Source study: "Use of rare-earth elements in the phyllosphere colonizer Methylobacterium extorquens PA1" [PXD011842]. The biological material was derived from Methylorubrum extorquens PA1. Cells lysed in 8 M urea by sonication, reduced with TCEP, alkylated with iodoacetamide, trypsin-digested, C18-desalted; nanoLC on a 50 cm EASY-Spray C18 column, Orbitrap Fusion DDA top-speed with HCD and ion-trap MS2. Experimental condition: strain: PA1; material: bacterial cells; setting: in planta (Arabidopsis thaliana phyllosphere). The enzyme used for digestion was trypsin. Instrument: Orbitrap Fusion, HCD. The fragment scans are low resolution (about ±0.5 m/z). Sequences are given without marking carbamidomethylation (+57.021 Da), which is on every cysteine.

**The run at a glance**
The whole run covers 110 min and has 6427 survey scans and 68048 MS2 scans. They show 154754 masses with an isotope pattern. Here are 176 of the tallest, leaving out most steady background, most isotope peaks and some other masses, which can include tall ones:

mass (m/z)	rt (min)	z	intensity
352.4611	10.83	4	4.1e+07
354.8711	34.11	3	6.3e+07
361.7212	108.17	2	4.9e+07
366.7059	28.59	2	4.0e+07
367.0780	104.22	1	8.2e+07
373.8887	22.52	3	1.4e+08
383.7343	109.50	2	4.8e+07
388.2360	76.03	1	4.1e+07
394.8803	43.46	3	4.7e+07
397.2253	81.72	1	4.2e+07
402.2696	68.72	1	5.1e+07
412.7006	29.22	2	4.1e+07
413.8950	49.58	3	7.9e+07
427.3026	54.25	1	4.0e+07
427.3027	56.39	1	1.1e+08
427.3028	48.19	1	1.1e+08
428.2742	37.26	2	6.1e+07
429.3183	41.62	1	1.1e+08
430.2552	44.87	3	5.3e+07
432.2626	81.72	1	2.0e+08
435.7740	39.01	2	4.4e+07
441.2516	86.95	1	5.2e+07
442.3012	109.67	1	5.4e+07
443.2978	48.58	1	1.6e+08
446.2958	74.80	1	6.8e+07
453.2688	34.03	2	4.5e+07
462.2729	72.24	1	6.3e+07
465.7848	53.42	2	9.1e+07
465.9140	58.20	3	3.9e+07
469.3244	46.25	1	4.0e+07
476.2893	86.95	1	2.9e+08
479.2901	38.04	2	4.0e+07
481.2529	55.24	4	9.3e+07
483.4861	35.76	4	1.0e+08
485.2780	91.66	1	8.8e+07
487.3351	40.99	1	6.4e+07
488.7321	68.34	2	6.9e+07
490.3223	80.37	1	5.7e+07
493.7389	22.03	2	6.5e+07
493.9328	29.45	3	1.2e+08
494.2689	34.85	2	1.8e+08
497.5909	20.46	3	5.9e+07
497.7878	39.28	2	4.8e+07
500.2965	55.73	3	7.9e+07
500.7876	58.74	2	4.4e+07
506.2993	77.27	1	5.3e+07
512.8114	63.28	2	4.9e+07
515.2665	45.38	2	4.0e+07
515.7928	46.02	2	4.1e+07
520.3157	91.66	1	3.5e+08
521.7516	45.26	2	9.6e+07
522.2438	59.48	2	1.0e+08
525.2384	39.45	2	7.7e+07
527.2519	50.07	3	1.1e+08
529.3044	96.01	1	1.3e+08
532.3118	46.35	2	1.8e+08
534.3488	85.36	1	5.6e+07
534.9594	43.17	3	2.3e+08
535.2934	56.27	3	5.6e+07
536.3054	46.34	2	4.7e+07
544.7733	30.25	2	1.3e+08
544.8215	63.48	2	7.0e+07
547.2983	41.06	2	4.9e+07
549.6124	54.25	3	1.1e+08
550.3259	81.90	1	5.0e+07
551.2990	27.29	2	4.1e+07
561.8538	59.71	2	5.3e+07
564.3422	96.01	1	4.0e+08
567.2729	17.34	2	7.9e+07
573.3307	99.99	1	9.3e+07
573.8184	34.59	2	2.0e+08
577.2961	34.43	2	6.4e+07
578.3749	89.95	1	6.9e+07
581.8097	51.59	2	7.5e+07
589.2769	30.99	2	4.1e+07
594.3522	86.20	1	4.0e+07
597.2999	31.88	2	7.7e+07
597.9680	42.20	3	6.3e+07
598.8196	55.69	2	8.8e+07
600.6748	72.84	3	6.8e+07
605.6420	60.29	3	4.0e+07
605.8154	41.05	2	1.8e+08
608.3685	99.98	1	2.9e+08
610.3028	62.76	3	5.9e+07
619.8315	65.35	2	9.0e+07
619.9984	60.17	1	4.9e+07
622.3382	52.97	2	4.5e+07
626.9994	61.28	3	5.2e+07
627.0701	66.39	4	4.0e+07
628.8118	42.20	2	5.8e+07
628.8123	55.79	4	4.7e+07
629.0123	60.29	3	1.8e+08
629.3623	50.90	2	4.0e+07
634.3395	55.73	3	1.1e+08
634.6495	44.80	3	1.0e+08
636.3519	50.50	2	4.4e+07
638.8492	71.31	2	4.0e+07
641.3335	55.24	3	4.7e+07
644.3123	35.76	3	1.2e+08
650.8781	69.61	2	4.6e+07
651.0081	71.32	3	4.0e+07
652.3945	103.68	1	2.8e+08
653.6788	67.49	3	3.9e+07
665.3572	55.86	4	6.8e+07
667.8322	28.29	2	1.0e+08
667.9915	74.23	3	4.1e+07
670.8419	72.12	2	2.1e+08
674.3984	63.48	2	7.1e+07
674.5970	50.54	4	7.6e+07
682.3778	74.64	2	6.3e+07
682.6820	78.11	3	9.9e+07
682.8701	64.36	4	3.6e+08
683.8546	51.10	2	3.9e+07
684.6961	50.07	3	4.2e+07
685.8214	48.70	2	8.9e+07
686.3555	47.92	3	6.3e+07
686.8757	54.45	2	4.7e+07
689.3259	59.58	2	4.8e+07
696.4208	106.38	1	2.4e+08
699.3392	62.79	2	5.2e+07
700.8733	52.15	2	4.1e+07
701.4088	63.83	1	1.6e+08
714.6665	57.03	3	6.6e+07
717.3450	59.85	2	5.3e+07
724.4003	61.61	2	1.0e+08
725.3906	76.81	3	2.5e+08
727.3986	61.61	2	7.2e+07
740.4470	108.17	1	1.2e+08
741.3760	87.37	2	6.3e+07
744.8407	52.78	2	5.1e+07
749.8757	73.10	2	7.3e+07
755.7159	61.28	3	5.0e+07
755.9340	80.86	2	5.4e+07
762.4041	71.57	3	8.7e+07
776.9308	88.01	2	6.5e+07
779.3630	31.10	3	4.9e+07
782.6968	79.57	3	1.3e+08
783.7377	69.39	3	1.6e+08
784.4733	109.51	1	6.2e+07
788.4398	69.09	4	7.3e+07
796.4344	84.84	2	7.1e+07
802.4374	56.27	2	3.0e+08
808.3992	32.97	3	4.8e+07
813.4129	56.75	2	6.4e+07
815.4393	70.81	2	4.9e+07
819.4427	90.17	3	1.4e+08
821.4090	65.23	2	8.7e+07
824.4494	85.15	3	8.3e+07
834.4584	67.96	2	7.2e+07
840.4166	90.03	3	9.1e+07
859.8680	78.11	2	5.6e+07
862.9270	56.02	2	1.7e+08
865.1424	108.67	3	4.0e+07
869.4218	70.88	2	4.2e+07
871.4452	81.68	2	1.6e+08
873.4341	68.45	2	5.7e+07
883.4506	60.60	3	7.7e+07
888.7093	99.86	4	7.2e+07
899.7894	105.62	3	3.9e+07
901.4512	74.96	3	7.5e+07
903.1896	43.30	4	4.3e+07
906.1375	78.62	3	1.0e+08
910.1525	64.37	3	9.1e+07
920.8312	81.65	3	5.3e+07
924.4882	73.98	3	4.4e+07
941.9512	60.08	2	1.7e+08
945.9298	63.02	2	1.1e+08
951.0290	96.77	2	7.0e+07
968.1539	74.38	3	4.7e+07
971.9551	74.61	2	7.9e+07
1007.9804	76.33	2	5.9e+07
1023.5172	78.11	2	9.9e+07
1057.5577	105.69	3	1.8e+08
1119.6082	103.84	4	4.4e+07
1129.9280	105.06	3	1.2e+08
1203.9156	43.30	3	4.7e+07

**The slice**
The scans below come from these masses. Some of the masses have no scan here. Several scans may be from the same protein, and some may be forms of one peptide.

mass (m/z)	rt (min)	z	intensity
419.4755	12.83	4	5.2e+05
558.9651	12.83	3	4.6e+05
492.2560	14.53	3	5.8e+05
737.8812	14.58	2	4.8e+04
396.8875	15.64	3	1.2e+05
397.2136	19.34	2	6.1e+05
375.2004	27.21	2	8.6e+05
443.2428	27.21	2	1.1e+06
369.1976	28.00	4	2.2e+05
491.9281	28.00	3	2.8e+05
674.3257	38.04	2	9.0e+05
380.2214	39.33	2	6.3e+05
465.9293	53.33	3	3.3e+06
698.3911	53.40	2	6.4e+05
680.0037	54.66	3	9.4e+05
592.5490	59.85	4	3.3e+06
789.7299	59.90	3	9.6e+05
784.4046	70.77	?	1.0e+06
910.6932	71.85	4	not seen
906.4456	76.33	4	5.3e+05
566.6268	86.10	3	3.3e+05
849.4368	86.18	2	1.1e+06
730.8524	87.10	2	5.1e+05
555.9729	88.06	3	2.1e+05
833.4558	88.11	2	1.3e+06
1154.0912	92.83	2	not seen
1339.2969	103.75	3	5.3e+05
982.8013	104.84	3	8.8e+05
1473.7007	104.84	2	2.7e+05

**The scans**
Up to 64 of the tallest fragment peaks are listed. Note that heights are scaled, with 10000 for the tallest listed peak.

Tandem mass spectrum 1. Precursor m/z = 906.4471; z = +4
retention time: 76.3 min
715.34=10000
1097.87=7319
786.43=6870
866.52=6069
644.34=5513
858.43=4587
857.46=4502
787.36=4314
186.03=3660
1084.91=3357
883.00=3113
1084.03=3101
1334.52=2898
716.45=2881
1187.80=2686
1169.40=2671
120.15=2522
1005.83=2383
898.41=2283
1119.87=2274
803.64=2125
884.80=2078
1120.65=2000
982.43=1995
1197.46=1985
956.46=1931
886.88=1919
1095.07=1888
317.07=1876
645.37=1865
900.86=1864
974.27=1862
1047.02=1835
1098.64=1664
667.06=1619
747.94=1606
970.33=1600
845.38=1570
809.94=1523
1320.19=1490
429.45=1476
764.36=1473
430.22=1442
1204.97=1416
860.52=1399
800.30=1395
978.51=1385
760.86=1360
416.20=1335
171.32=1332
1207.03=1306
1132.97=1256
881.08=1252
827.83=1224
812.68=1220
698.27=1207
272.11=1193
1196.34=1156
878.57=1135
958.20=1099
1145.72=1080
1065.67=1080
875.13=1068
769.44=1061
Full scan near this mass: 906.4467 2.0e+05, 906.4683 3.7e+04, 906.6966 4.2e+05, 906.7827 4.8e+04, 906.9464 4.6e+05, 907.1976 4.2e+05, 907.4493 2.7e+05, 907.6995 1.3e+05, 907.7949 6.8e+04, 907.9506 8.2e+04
Ranked matches:
1. GQMLPFEPMDHRPLLGSTGEPTFGAVAAANNSGPR [0.99]
Assignments:
715.34,y7
1097.87,b20²⁺
786.43,y8
866.52,b24³⁺
644.34,y6
857.46,y9
787.36,y8 isotope
186.03,b2
716.45,y7 isotope
1187.80,b22-H2O²⁺
120.15,imm(F)
956.46,y10
317.07,b3
645.37,y6 isotope
667.06,y14²⁺
970.33,b28³⁺
429.45,y9²⁺
416.20,y4
272.11,y2

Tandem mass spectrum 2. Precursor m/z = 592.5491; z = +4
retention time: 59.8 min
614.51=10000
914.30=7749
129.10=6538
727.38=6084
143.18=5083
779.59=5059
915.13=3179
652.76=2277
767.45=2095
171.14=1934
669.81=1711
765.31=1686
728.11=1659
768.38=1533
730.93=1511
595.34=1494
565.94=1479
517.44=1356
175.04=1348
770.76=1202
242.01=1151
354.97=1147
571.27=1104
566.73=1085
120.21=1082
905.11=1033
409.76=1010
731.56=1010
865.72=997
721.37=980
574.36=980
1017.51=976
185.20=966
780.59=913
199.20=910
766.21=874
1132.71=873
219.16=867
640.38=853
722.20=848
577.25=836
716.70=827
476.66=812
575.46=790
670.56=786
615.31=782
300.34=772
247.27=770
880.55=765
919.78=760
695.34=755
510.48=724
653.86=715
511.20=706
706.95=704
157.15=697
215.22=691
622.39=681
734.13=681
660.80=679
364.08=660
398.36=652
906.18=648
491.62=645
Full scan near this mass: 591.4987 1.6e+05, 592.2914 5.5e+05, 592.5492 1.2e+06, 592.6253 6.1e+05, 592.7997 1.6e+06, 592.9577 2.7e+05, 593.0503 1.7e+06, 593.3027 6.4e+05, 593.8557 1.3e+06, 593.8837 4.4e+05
Ranked matches:
1. AVELKPGDPTINDHLGDAYWR [0.99]
Assignments:
914.30,y16²⁺
143.18,a2
779.59,y13²⁺
767.45,y6
171.14,b2
669.81,b19³⁺
730.93,y12²⁺
595.34,y4
175.04,y1
905.11,y16-H2O²⁺
865.72,y15²⁺
1017.51,y8
1132.71,y9
300.34,b3
880.55,y7
695.34,b7
157.15,y1-H2O

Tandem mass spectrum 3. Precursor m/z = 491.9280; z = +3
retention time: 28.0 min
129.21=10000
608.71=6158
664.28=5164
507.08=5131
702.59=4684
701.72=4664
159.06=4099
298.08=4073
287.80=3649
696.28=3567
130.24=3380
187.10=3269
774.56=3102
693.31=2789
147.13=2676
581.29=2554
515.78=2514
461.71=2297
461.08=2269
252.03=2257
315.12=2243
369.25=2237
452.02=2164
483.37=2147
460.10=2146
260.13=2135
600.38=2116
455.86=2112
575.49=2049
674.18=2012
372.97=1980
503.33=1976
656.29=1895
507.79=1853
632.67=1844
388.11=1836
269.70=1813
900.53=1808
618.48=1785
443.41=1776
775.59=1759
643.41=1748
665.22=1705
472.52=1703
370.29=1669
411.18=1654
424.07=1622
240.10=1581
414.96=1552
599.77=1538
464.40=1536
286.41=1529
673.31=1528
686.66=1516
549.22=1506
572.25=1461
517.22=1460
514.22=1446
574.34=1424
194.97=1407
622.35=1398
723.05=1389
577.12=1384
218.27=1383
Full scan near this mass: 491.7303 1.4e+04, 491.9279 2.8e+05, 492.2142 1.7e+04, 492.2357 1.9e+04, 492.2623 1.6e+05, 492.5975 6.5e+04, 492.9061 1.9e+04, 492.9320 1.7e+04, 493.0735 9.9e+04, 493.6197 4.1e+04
Ranked matches:
1. AGEWQKAEADLKK [0.99]
Assignments:
129.21,b2 or y1-H2O
608.71,y10²⁺
664.28,b12²⁺
701.72,y12²⁺
159.06,imm(W)
287.80,y5²⁺
774.56,y7
147.13,y1
452.02,y8²⁺
503.33,y4
388.11,y7²⁺
900.53,b8
775.59,y7 isotope
240.10,b3-H2O
572.25,b5
574.34,y5
194.97,y3²⁺

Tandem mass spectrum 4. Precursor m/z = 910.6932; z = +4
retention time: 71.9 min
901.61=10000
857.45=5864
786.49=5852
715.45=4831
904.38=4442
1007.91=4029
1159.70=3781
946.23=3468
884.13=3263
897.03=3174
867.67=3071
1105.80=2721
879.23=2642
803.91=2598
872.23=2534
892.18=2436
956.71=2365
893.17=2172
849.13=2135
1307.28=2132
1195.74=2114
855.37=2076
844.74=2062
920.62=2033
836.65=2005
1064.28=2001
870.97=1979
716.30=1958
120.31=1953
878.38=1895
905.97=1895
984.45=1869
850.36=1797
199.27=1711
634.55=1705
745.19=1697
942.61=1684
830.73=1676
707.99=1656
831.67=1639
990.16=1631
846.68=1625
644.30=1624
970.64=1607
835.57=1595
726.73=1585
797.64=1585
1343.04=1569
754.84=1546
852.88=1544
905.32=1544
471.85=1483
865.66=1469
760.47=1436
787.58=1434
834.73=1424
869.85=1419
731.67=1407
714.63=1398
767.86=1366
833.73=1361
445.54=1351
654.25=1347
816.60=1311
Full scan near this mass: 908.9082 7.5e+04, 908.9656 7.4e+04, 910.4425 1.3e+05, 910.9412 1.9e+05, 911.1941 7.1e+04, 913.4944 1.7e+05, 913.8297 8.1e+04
Ranked matches:
1. GQM(+15.99)LPFEPMDHRPLLGSTGEPTFGAVAAANNSGPR selected as M+1 [0.55]
2. GQMLPFEPM(+15.99)DHRPLLGSTGEPTFGAVAAANNSGPR selected as M+1 [0.35]
The site of the modification is ambiguous.
Assignments for the leading candidate:
857.45,y9
786.49,y8
715.45,y7
1105.80,b20²⁺
956.71,y10
1195.74,b22-H2O²⁺
716.30,y7 isotope
120.31,imm(F)
644.30,y6
787.58,y8 isotope
833.73,b14²⁺

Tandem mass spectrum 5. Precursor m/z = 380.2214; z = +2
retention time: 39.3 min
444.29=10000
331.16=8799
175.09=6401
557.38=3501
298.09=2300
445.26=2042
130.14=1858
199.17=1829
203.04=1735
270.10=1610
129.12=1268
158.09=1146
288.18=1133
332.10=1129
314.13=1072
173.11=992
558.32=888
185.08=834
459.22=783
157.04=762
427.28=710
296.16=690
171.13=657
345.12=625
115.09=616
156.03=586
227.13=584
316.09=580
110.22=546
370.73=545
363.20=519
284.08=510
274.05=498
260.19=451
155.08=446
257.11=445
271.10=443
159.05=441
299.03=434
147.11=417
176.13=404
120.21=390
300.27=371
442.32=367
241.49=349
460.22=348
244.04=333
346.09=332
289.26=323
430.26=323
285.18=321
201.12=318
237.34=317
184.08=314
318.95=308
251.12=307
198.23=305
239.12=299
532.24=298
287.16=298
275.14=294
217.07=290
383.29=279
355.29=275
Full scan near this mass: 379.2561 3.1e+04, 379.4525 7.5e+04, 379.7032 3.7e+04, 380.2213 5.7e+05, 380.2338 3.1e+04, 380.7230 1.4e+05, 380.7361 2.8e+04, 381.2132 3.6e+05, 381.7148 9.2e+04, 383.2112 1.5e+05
Ranked matches:
1. DSLIGVR [0.99]
Assignments:
444.29,y4
331.16,y3
175.09,y1 or a2
557.38,y5
298.09,b3-H2O
445.26,y4 isotope
203.04,b2
158.09,y1-NH3
288.18,a3
314.13,y3-NH3
558.32,y5 isotope
185.08,b2-H2O
157.04,y1-H2O
427.28,y4-NH3
316.09,b3
257.11,y2-NH3

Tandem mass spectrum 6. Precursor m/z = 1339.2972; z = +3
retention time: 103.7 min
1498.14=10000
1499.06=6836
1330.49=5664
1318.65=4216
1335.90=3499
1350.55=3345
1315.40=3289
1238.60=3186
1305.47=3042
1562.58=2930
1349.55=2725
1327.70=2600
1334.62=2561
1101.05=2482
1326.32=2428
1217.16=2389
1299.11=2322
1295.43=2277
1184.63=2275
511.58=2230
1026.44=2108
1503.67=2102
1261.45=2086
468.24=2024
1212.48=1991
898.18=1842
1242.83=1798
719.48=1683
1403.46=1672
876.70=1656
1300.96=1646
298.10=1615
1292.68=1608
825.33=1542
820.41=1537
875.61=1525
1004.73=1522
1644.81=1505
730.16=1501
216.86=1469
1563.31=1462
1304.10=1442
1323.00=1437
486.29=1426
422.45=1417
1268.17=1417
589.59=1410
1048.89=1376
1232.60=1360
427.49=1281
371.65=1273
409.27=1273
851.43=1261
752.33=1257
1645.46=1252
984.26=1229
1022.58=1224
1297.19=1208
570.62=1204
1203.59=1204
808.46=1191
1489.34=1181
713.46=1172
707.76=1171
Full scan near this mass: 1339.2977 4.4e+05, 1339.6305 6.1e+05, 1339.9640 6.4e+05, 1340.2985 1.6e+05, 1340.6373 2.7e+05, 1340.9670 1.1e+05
Ranked matches:
1. ESSPLSEYEPAESLEGNFLSAYIAGASKDTAAAASYYR [0.90]
Assignments:
1498.14,y29²⁺
1238.60,y35³⁺
1305.47,y25²⁺
1562.58,y30²⁺
1349.55,y26²⁺
1184.63,y23²⁺
730.16,y6 or b7
486.29,a5
1022.58,b9
808.46,y16²⁺

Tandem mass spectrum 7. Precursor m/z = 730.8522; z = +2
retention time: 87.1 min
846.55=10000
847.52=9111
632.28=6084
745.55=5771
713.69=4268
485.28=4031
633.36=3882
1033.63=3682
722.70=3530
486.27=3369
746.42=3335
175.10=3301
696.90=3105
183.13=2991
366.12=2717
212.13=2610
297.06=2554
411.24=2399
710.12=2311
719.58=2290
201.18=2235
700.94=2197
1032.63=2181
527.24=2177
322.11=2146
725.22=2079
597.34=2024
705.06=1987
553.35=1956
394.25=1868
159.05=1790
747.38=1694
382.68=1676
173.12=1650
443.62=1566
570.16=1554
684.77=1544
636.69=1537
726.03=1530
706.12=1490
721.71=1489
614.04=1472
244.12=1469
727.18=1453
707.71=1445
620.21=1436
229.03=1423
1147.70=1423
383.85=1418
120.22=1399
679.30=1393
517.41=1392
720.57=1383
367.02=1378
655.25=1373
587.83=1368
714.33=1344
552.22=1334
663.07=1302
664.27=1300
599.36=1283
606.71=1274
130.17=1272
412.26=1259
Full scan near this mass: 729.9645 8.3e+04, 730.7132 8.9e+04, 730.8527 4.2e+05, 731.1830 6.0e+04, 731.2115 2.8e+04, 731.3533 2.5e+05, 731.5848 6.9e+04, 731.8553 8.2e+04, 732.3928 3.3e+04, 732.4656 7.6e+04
Ranked matches:
1. EANNWTLFYFR [0.99]
Assignments:
846.55,y6
632.28,y4
745.55,y5
485.28,y3
722.70,p-NH3²⁺
746.42,y5 isotope
175.10,y1
183.13,b2-H2O
297.06,b3-H2O
411.24,b4-H2O
201.18,b2
1032.63,y7
322.11,y2
597.34,b5-H2O
159.05,imm(W)
173.12,a2
120.22,imm(F)

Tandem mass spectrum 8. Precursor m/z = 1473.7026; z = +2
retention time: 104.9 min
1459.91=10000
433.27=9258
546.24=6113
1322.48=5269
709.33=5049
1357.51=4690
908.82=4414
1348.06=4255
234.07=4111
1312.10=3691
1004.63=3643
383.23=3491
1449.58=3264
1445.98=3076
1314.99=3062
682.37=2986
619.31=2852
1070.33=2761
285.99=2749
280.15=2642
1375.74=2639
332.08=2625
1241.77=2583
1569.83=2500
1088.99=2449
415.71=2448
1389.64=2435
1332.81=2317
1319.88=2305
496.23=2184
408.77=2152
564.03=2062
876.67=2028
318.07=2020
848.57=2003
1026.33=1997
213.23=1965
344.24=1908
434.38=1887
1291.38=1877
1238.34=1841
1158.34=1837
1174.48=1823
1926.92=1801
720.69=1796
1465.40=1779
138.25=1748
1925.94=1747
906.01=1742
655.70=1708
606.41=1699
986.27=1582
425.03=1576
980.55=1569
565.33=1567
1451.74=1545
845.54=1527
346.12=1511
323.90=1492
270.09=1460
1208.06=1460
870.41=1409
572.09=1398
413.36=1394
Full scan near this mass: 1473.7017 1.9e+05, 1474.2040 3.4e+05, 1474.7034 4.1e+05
Ranked matches:
1. ESSPLSEYEPAESLEGNFLSAYIAGASK [0.90]
Assignments:
433.27,y5
546.24,y6
1322.48,y25²⁺
709.33,y7
234.07,y2
383.23,b4-H2O
285.99,b3-H2O
1241.77,y12
496.23,b5-H2O
434.38,y5 isotope
980.55,y10
1208.06,y23-H2O²⁺

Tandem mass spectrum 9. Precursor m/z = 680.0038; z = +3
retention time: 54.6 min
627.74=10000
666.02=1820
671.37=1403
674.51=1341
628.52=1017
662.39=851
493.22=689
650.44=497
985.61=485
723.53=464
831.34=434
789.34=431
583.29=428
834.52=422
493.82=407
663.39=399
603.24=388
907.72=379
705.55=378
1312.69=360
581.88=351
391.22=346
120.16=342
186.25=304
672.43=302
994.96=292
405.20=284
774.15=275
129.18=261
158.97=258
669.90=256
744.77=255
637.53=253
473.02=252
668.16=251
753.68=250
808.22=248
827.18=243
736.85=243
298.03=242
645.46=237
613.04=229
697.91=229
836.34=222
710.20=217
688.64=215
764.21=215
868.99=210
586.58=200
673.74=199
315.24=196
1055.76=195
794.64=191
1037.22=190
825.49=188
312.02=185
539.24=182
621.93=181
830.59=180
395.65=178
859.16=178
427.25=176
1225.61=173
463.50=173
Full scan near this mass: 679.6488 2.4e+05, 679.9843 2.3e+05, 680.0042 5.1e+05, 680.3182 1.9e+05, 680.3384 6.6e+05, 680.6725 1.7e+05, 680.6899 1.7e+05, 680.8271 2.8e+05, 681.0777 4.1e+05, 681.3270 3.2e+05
Ranked matches: no reliable match

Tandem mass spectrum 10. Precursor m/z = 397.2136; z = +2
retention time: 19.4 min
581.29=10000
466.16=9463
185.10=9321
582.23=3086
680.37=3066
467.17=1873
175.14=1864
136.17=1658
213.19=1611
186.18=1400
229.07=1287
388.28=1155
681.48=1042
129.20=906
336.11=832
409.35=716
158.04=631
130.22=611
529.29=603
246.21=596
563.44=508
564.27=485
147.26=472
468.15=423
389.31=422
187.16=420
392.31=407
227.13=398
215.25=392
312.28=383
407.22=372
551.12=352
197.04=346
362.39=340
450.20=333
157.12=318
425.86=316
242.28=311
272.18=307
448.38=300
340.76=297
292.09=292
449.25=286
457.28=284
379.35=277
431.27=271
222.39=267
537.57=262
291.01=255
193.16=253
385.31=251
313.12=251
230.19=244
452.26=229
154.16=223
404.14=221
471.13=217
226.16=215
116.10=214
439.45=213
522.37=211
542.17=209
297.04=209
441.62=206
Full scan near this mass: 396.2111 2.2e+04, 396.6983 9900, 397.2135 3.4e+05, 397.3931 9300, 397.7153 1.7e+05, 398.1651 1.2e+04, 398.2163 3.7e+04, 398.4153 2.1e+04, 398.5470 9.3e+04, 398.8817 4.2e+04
Ranked matches:
1. IVDGYAR [0.99]
Assignments:
581.29,y5
466.16,y4
185.10,a2
582.23,y5 isotope
680.37,y6
467.17,y4 isotope
175.14,y1
136.17,imm(Y)
213.19,b2
229.07,y2-NH3
388.28,p-H2O²⁺
681.48,y6 isotope
409.35,y3
246.21,y2
157.12,y1-H2O
385.31,b4

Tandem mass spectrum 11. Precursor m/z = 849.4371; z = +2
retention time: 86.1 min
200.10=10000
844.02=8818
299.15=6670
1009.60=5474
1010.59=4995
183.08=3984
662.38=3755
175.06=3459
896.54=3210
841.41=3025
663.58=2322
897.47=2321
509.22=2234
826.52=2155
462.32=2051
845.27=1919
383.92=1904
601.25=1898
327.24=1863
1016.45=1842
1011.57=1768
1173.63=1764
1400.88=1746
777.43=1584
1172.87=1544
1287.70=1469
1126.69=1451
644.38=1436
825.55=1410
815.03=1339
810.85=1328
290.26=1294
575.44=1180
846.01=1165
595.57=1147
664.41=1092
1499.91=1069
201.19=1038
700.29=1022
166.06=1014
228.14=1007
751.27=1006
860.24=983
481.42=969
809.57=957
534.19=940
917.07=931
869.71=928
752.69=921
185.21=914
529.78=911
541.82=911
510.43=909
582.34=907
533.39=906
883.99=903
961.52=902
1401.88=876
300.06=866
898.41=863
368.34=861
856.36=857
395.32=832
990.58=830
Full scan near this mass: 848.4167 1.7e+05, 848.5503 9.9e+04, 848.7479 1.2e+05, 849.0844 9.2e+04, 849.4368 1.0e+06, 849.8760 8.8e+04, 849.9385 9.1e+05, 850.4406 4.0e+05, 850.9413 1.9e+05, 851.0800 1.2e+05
Ranked matches:
1. AQVLNYLAYSWVDR [0.99]
Assignments:
200.10,b2
299.15,b3
1009.60,y8
183.08,b2-NH3
662.38,y5
175.06,y1
896.54,y7
841.41,p-NH3²⁺
897.47,y7 isotope
509.22,b5-NH3
1172.87,y9
825.55,y6
290.26,y2
575.44,y4
856.36,b8-NH3
395.32,b4-NH3

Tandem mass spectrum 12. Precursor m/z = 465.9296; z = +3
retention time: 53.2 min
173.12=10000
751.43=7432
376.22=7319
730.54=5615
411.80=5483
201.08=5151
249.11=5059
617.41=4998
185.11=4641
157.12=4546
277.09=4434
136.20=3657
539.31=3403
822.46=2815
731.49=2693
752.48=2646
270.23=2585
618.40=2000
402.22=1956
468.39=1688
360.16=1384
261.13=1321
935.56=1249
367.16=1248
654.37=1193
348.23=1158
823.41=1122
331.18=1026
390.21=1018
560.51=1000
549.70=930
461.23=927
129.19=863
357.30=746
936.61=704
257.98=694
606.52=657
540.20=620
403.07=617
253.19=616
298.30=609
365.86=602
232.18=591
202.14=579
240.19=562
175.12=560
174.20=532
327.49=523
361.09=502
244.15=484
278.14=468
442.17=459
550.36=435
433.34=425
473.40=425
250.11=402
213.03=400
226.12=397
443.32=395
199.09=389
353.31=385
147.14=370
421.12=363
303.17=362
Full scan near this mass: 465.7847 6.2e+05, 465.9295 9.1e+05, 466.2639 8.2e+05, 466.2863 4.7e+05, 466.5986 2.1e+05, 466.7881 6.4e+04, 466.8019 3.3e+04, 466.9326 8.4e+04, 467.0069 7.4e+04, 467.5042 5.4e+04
Ranked matches:
1. LALYLAPDHAVGR [0.99]
Assignments:
751.43,y7
376.22,y7²⁺
411.80,y8²⁺
185.11,b2
157.12,a2 or y1-H2O
136.20,imm(Y)
539.31,y5
822.46,y8
752.48,y7 isotope
270.23,a3 or y5²⁺
402.22,y4
468.39,y9²⁺
935.56,y9
367.16,y10³⁺ or y7-H2O²⁺
654.37,y6
823.41,y8 isotope
331.18,y3
549.70,y10²⁺
461.23,b4
936.61,y9 isotope
606.52,y11²⁺
540.20,y5 isotope
403.07,y4 isotope
298.30,b3
232.18,y2
175.12,y1
433.34,a4

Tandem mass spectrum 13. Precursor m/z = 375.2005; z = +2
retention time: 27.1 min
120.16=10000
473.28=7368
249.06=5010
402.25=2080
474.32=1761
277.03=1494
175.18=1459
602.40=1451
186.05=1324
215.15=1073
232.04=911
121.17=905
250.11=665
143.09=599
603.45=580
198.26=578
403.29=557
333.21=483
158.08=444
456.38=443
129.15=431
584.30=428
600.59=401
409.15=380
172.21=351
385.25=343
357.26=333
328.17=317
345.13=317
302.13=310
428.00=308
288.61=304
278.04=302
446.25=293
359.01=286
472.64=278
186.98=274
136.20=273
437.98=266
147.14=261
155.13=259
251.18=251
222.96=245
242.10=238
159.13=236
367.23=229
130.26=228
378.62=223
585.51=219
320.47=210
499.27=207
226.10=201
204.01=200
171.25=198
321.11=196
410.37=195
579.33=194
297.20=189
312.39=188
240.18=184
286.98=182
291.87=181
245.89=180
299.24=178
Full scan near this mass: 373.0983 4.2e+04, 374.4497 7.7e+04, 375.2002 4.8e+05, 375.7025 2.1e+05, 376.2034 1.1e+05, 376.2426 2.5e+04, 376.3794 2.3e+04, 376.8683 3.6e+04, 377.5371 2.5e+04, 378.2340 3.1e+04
Ranked matches:
1. FEAGIGR [0.99]
Assignments:
473.28,y5
249.06,a2
402.25,y4
474.32,y5 isotope
277.03,b2
175.18,y1
602.40,y6
215.15,y2-NH3
232.04,y2
603.45,y6 isotope
403.29,y4 isotope
158.08,y1-NH3
584.30,y6-H2O
385.25,y4-NH3
328.17,y3-NH3
345.13,y3

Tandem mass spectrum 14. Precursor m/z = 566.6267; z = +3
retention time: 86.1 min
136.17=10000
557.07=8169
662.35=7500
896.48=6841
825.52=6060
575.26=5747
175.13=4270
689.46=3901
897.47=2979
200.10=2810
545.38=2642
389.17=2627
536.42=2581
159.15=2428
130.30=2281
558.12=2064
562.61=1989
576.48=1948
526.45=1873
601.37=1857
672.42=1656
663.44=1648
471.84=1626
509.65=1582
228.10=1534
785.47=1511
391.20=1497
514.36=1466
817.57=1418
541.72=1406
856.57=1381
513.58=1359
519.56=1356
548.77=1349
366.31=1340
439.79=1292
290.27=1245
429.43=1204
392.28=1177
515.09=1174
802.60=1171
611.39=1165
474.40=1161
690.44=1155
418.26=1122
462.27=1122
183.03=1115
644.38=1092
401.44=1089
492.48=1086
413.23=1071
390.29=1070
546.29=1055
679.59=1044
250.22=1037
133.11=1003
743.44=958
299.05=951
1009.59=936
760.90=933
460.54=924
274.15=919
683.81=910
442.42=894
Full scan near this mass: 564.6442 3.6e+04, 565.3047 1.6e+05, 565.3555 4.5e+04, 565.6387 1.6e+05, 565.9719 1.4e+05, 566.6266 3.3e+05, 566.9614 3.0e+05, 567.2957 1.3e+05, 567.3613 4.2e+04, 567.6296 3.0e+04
The same neutral mass as scan 11, in a different charge state and at about the same time. Shared peaks include that scan's b3, y1, y2, y4, y5, y6, y7 and y8.
Ranked matches:
1. AQVLNYLAYSWVDR [0.99]
Assignments:
136.17,imm(Y)
662.35,y5
896.48,y7
825.52,y6
575.26,y4
175.13,y1
689.46,b6
897.47,y7 isotope
200.10,b2
389.17,y3
159.15,imm(W)
562.61,b10²⁺
526.45,b5
672.42,b6-NH3
663.44,y5 isotope
290.27,y2
802.60,b7
690.44,b6 isotope
299.05,b3
1009.59,y8

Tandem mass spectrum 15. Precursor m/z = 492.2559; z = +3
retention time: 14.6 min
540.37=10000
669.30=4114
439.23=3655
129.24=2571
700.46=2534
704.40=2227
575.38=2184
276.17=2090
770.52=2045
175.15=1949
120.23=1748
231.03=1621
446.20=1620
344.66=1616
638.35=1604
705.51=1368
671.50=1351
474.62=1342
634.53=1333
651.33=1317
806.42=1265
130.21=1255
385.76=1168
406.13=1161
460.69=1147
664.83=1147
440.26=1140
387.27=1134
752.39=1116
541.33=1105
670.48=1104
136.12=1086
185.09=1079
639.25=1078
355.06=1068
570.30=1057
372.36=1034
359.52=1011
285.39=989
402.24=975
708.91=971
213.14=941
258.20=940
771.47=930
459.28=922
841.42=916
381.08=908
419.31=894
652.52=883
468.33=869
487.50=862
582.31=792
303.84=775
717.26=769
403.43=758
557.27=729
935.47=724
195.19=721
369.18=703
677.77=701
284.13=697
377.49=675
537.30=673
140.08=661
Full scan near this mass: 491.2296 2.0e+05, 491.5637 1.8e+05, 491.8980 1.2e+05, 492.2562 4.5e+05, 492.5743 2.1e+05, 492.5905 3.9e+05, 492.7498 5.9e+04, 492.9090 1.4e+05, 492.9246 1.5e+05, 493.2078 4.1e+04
Ranked matches:
1. KKFTEATETYTR [0.99]
Assignments:
540.37,y4
669.30,y5
439.23,y3
129.24,b2²⁺
276.17,y2
770.52,y6
175.15,y1
120.23,imm(F)
634.53,b5
806.42,b7
385.76,y6²⁺
440.26,y3 isotope
387.27,b3-NH3
541.33,y4 isotope
670.48,y5 isotope
136.12,imm(Y)
258.20,y2-H2O
771.47,y6 isotope
841.42,y7
468.33,b8²⁺
935.47,b8

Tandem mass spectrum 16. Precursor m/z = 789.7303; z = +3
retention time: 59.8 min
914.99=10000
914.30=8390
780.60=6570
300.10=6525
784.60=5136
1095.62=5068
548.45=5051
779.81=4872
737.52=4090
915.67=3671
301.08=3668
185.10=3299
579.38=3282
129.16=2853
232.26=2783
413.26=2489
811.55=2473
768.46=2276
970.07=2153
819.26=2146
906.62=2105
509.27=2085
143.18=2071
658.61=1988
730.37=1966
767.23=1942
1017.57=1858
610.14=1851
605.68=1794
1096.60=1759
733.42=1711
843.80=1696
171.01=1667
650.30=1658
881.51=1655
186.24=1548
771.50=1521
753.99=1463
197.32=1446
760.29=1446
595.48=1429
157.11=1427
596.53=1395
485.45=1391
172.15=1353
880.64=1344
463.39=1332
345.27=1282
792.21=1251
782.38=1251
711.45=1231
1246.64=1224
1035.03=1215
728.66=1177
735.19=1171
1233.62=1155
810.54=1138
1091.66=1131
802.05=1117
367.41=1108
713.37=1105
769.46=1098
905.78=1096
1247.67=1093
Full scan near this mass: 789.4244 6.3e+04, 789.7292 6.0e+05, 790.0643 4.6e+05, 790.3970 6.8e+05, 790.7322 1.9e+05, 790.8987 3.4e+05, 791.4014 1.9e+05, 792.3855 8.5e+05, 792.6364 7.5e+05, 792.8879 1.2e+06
The same neutral mass as scan 2, at another charge and at about the same time. Shared peaks include that scan's b2, b3, y4, y6, y7, y8, y13²⁺ and y16²⁺.
Ranked matches:
1. AVELKPGDPTINDHLGDAYWR [0.99]
Assignments:
914.30,y16²⁺
300.10,b3
779.81,y13²⁺
413.26,b4
509.27,y8²⁺
143.18,a2
767.23,y6
1017.57,y8
171.01,b2
595.48,y4
157.11,y1-H2O
880.64,y7
1246.64,y10
810.54,b8
1247.67,y10 isotope

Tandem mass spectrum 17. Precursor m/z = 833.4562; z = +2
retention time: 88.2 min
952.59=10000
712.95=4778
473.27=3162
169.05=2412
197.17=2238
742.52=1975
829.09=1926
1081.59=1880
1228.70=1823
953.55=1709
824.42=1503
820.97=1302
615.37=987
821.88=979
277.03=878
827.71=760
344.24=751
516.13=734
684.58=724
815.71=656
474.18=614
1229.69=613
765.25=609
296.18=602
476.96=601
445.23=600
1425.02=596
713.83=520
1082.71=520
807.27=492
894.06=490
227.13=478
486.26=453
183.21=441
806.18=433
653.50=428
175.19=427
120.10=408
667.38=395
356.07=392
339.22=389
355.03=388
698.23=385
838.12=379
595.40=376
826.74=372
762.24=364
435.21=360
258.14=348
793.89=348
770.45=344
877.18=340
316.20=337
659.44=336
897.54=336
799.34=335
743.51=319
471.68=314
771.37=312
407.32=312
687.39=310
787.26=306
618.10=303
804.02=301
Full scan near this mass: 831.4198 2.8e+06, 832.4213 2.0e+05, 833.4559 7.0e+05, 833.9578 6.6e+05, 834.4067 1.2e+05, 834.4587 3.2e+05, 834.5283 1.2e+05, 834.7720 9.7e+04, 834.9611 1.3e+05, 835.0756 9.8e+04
Ranked matches:
1. AAVPVFEPLPEPLMR [0.99]
Assignments:
952.59,y8
712.95,y12²⁺
742.52,y6
1081.59,y9
1228.70,y10
953.55,y8 isotope
824.42,p-H2O²⁺
476.96,y8²⁺
1082.71,y9 isotope
175.19,y1
120.10,imm(F)
339.22,b4
743.51,y6 isotope

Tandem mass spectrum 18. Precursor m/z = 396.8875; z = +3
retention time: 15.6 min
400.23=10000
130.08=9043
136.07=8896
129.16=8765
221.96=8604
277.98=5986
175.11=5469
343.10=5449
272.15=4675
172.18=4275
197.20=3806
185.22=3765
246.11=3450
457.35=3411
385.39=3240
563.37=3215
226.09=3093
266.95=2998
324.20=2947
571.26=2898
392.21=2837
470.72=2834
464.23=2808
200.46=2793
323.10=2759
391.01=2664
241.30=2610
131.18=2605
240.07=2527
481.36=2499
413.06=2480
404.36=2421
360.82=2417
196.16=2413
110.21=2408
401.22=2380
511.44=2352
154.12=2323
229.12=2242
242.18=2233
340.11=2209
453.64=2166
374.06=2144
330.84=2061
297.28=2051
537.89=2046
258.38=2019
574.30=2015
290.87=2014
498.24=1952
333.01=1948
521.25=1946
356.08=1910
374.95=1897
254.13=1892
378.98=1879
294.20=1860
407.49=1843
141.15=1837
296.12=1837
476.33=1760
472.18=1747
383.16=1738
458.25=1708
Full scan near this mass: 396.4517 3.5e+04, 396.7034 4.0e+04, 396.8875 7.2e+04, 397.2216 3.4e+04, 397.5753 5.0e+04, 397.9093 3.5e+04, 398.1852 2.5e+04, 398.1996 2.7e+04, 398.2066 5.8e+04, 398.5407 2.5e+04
Ranked matches:
1. QLKAGQYGPAR [0.99]
Assignments:
400.23,y4
136.07,imm(Y)
175.11,y1
343.10,y3
172.18,y3²⁺
246.11,y2
563.37,y5
401.22,y4 isotope
229.12,y2-NH3
498.24,b5
383.16,y4-NH3

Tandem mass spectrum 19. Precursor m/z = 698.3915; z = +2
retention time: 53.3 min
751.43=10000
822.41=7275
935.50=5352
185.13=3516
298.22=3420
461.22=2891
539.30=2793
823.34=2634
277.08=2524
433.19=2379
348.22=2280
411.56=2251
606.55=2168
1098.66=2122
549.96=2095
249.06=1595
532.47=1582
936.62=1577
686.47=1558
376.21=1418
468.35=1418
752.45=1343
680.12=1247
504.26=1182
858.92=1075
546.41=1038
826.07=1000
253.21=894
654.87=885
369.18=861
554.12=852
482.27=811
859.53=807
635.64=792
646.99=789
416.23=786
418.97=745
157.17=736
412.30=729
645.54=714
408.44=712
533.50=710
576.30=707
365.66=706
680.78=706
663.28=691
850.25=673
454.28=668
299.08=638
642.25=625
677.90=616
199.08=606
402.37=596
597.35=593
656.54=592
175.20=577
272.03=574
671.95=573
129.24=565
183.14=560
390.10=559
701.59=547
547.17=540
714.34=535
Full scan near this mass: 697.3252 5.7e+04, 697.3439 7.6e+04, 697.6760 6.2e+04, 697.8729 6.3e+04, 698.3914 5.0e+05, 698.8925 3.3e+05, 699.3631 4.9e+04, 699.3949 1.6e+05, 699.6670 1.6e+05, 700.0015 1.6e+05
The same neutral mass as scan 12, at another charge and at about the same time. The peaks in common include scan 12's y5, y7, y7²⁺, y8, y9, y9²⁺, y10²⁺ and y11²⁺.
Ranked matches:
1. LALYLAPDHAVGR [0.99]
Assignments:
751.43,y7
822.41,y8
935.50,y9
185.13,b2
298.22,b3
461.22,b4
539.30,y5
823.34,y8 isotope
433.19,a4
606.55,y11²⁺
1098.66,y10
549.96,y10²⁺
936.62,y9 isotope
376.21,y7²⁺
468.35,y9²⁺
752.45,y7 isotope
546.41,a5
645.54,b6
402.37,y4
597.35,y11-H2O²⁺
175.20,y1

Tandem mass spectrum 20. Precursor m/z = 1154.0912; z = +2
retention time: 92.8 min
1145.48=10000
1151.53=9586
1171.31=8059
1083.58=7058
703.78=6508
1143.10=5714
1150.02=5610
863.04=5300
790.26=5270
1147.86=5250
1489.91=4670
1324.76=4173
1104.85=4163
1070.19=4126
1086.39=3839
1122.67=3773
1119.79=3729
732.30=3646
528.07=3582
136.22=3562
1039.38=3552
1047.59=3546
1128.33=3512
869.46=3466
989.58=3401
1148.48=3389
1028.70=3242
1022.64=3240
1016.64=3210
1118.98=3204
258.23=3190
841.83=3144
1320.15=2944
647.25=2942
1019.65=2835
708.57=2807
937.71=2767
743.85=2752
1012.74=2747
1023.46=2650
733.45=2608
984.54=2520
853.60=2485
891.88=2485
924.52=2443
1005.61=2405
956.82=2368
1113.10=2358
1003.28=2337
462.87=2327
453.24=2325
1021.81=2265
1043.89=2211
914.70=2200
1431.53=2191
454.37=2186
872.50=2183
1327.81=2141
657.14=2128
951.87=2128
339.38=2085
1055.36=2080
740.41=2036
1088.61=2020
Ranked matches:
1. GAAADLTGTLLTAWAYAGAGDGKR [0.60]
Assignments:
1145.48,p-H2O²⁺
1151.53,y11
1324.76,b14-H2O
136.22,imm(Y)
984.54,b11
853.60,b10-H2O
657.14,b8
740.41,b9-H2O

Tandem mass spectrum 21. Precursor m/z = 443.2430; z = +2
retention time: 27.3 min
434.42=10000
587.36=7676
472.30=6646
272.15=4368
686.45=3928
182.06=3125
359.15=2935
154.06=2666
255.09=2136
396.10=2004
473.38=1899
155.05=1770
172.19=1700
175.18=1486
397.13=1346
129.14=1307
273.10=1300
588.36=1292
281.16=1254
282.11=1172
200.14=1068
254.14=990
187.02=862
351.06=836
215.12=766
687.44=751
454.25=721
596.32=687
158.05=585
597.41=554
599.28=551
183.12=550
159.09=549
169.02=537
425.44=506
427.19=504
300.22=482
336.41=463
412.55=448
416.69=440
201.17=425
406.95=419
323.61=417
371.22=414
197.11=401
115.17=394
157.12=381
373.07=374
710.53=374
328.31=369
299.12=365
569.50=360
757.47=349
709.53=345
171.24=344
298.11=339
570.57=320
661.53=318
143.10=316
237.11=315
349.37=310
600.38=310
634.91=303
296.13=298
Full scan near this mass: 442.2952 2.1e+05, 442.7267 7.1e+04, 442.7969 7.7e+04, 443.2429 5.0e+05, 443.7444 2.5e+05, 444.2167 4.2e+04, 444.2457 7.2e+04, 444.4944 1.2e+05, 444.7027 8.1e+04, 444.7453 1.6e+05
Ranked matches:
1. QAVDLSPR [0.99]
Assignments:
434.42,p-H2O²⁺
587.36,y5
472.30,y4
272.15,y2
686.45,y6
182.06,b2-H2O
359.15,y3
255.09,y2-NH3
473.38,y4 isotope
172.19,a2
175.18,y1
588.36,y5 isotope
281.16,b3-H2O
200.14,b2
254.14,y2-H2O
687.44,y6 isotope
454.25,y4-H2O
596.32,b6-H2O
157.12,y1-H2O
299.12,b3
757.47,y7

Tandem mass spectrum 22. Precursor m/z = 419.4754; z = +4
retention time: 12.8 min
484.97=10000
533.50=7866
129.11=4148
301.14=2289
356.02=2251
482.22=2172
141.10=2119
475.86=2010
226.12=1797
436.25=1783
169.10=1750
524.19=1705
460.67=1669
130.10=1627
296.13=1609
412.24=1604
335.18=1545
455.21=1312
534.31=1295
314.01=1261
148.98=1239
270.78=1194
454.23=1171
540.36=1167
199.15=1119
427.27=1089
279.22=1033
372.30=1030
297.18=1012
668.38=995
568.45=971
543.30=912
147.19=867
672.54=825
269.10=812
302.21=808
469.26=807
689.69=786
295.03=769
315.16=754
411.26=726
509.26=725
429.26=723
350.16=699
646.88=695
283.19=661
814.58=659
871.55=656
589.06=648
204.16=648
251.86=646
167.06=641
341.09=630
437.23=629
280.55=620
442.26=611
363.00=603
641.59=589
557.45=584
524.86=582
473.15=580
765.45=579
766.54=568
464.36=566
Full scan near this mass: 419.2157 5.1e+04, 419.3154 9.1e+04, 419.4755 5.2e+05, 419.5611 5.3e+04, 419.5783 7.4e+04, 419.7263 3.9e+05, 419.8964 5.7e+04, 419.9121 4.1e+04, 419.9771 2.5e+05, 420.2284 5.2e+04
Ranked matches:
1. GAPAPSEPPGAADKKPGK [0.99]
Assignments:
484.97,y10²⁺
533.50,y11²⁺
129.11,b2
301.14,y3
356.02,y11³⁺
226.12,b3
436.25,y9²⁺
412.24,y4-NH3
540.36,y5-NH3 or y17³⁺
279.22,b4-H2O or y5²⁺
372.30,y7²⁺
147.19,y1
672.54,y6
411.26,y4-H2O
429.26,y4
283.19,y3-H2O
814.58,y8
871.55,y9
204.16,y2
641.59,y13²⁺
557.45,y5

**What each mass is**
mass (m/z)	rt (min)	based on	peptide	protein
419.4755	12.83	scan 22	GAPAPSEPPGAADKKPGK	Tetratricopeptide TPR_2 repeat protein (A0A2N9APG1)
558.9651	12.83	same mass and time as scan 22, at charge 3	GAPAPSEPPGAADKKPGK	Tetratricopeptide TPR_2 repeat protein (A0A2N9APG1)
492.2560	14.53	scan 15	KKFTEATETYTR	Tetratricopeptide TPR_2 repeat protein (A0A2N9APG1)
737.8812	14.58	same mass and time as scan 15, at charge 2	KKFTEATETYTR	Tetratricopeptide TPR_2 repeat protein (A0A2N9APG1)
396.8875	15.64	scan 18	QLKAGQYGPAR	Tetratricopeptide TPR_2 repeat protein (A0A2N9APG1)
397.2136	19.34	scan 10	IVDGYAR	Tetratricopeptide TPR_2 repeat protein (A0A2N9APG1)
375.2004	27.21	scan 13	FEAGIGR	Tetratricopeptide TPR_2 repeat protein (A0A2N9APG1)
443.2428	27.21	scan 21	QAVDLSPR	Tetratricopeptide TPR_2 repeat protein (A0A2N9APG1)
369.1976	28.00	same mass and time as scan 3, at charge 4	AGEWQKAEADLKK	Tetratricopeptide TPR_2 repeat protein (A0A2N9APG1)
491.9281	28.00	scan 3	AGEWQKAEADLKK	Tetratricopeptide TPR_2 repeat protein (A0A2N9APG1)
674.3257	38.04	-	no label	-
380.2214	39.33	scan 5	DSLIGVR	glcE
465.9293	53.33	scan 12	LALYLAPDHAVGR	Tetratricopeptide TPR_2 repeat protein (A0A2N9APG1)
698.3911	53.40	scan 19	LALYLAPDHAVGR	Tetratricopeptide TPR_2 repeat protein (A0A2N9APG1)
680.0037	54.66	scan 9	no label	-
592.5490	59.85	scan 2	AVELKPGDPTINDHLGDAYWR	Tetratricopeptide TPR_2 repeat protein (A0A2N9APG1)
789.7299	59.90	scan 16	AVELKPGDPTINDHLGDAYWR	Tetratricopeptide TPR_2 repeat protein (A0A2N9APG1)
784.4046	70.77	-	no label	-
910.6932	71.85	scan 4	GQM(+15.99)LPFEPMDHRPLLGSTGEPTFGAVAAANNSGPR selected as M+1 (site uncertain)	glcE
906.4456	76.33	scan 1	GQMLPFEPMDHRPLLGSTGEPTFGAVAAANNSGPR	glcE
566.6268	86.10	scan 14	AQVLNYLAYSWVDR	Tetratricopeptide TPR_2 repeat protein (A0A2N9APG1)
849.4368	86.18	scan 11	AQVLNYLAYSWVDR	Tetratricopeptide TPR_2 repeat protein (A0A2N9APG1)
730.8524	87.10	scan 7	EANNWTLFYFR	Tetratricopeptide TPR_2 repeat protein (A0A2N9APG1)
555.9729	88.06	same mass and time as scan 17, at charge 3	AAVPVFEPLPEPLMR	glcE
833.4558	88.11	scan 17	AAVPVFEPLPEPLMR	glcE
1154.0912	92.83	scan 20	GAAADLTGTLLTAWAYAGAGDGKR (uncertain)	Tetratricopeptide TPR_2 repeat protein (A0A2N9APG1), if the peptide is right
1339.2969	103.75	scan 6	ESSPLSEYEPAESLEGNFLSAYIAGASKDTAAAASYYR	Tetratricopeptide TPR_2 repeat protein (A0A2N9APG1)
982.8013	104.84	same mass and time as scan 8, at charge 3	ESSPLSEYEPAESLEGNFLSAYIAGASK	Tetratricopeptide TPR_2 repeat protein (A0A2N9APG1)
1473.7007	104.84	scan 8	ESSPLSEYEPAESLEGNFLSAYIAGASK	Tetratricopeptide TPR_2 repeat protein (A0A2N9APG1)

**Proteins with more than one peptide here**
- Scans 1, 4, 5 and 17: 3 peptides of Glycolate oxidase subunit GlcE (glcE, A0AAX3WJ12, Methylorubrum extorquens). These scans cover residues 84-118, 127-133 and 358-372 of its 396 residues.
- Scans 2, 3, 6, 7, 8, 10, 11, 12, 13, 14, 15, 16, 18, 19, 21 and 22: 13 peptides of Tetratricopeptide TPR_2 repeat protein (TK0001_2633, A0A2N9APG1, Methylorubrum extorquens). These scans cover residues 36-73, 127-137, 221-234, 305-317, 396-407, 417-427, 434-446, 460-473, 486-493, 521-541 and 616-633 of its 633 residues. Scan 20 may belong here too.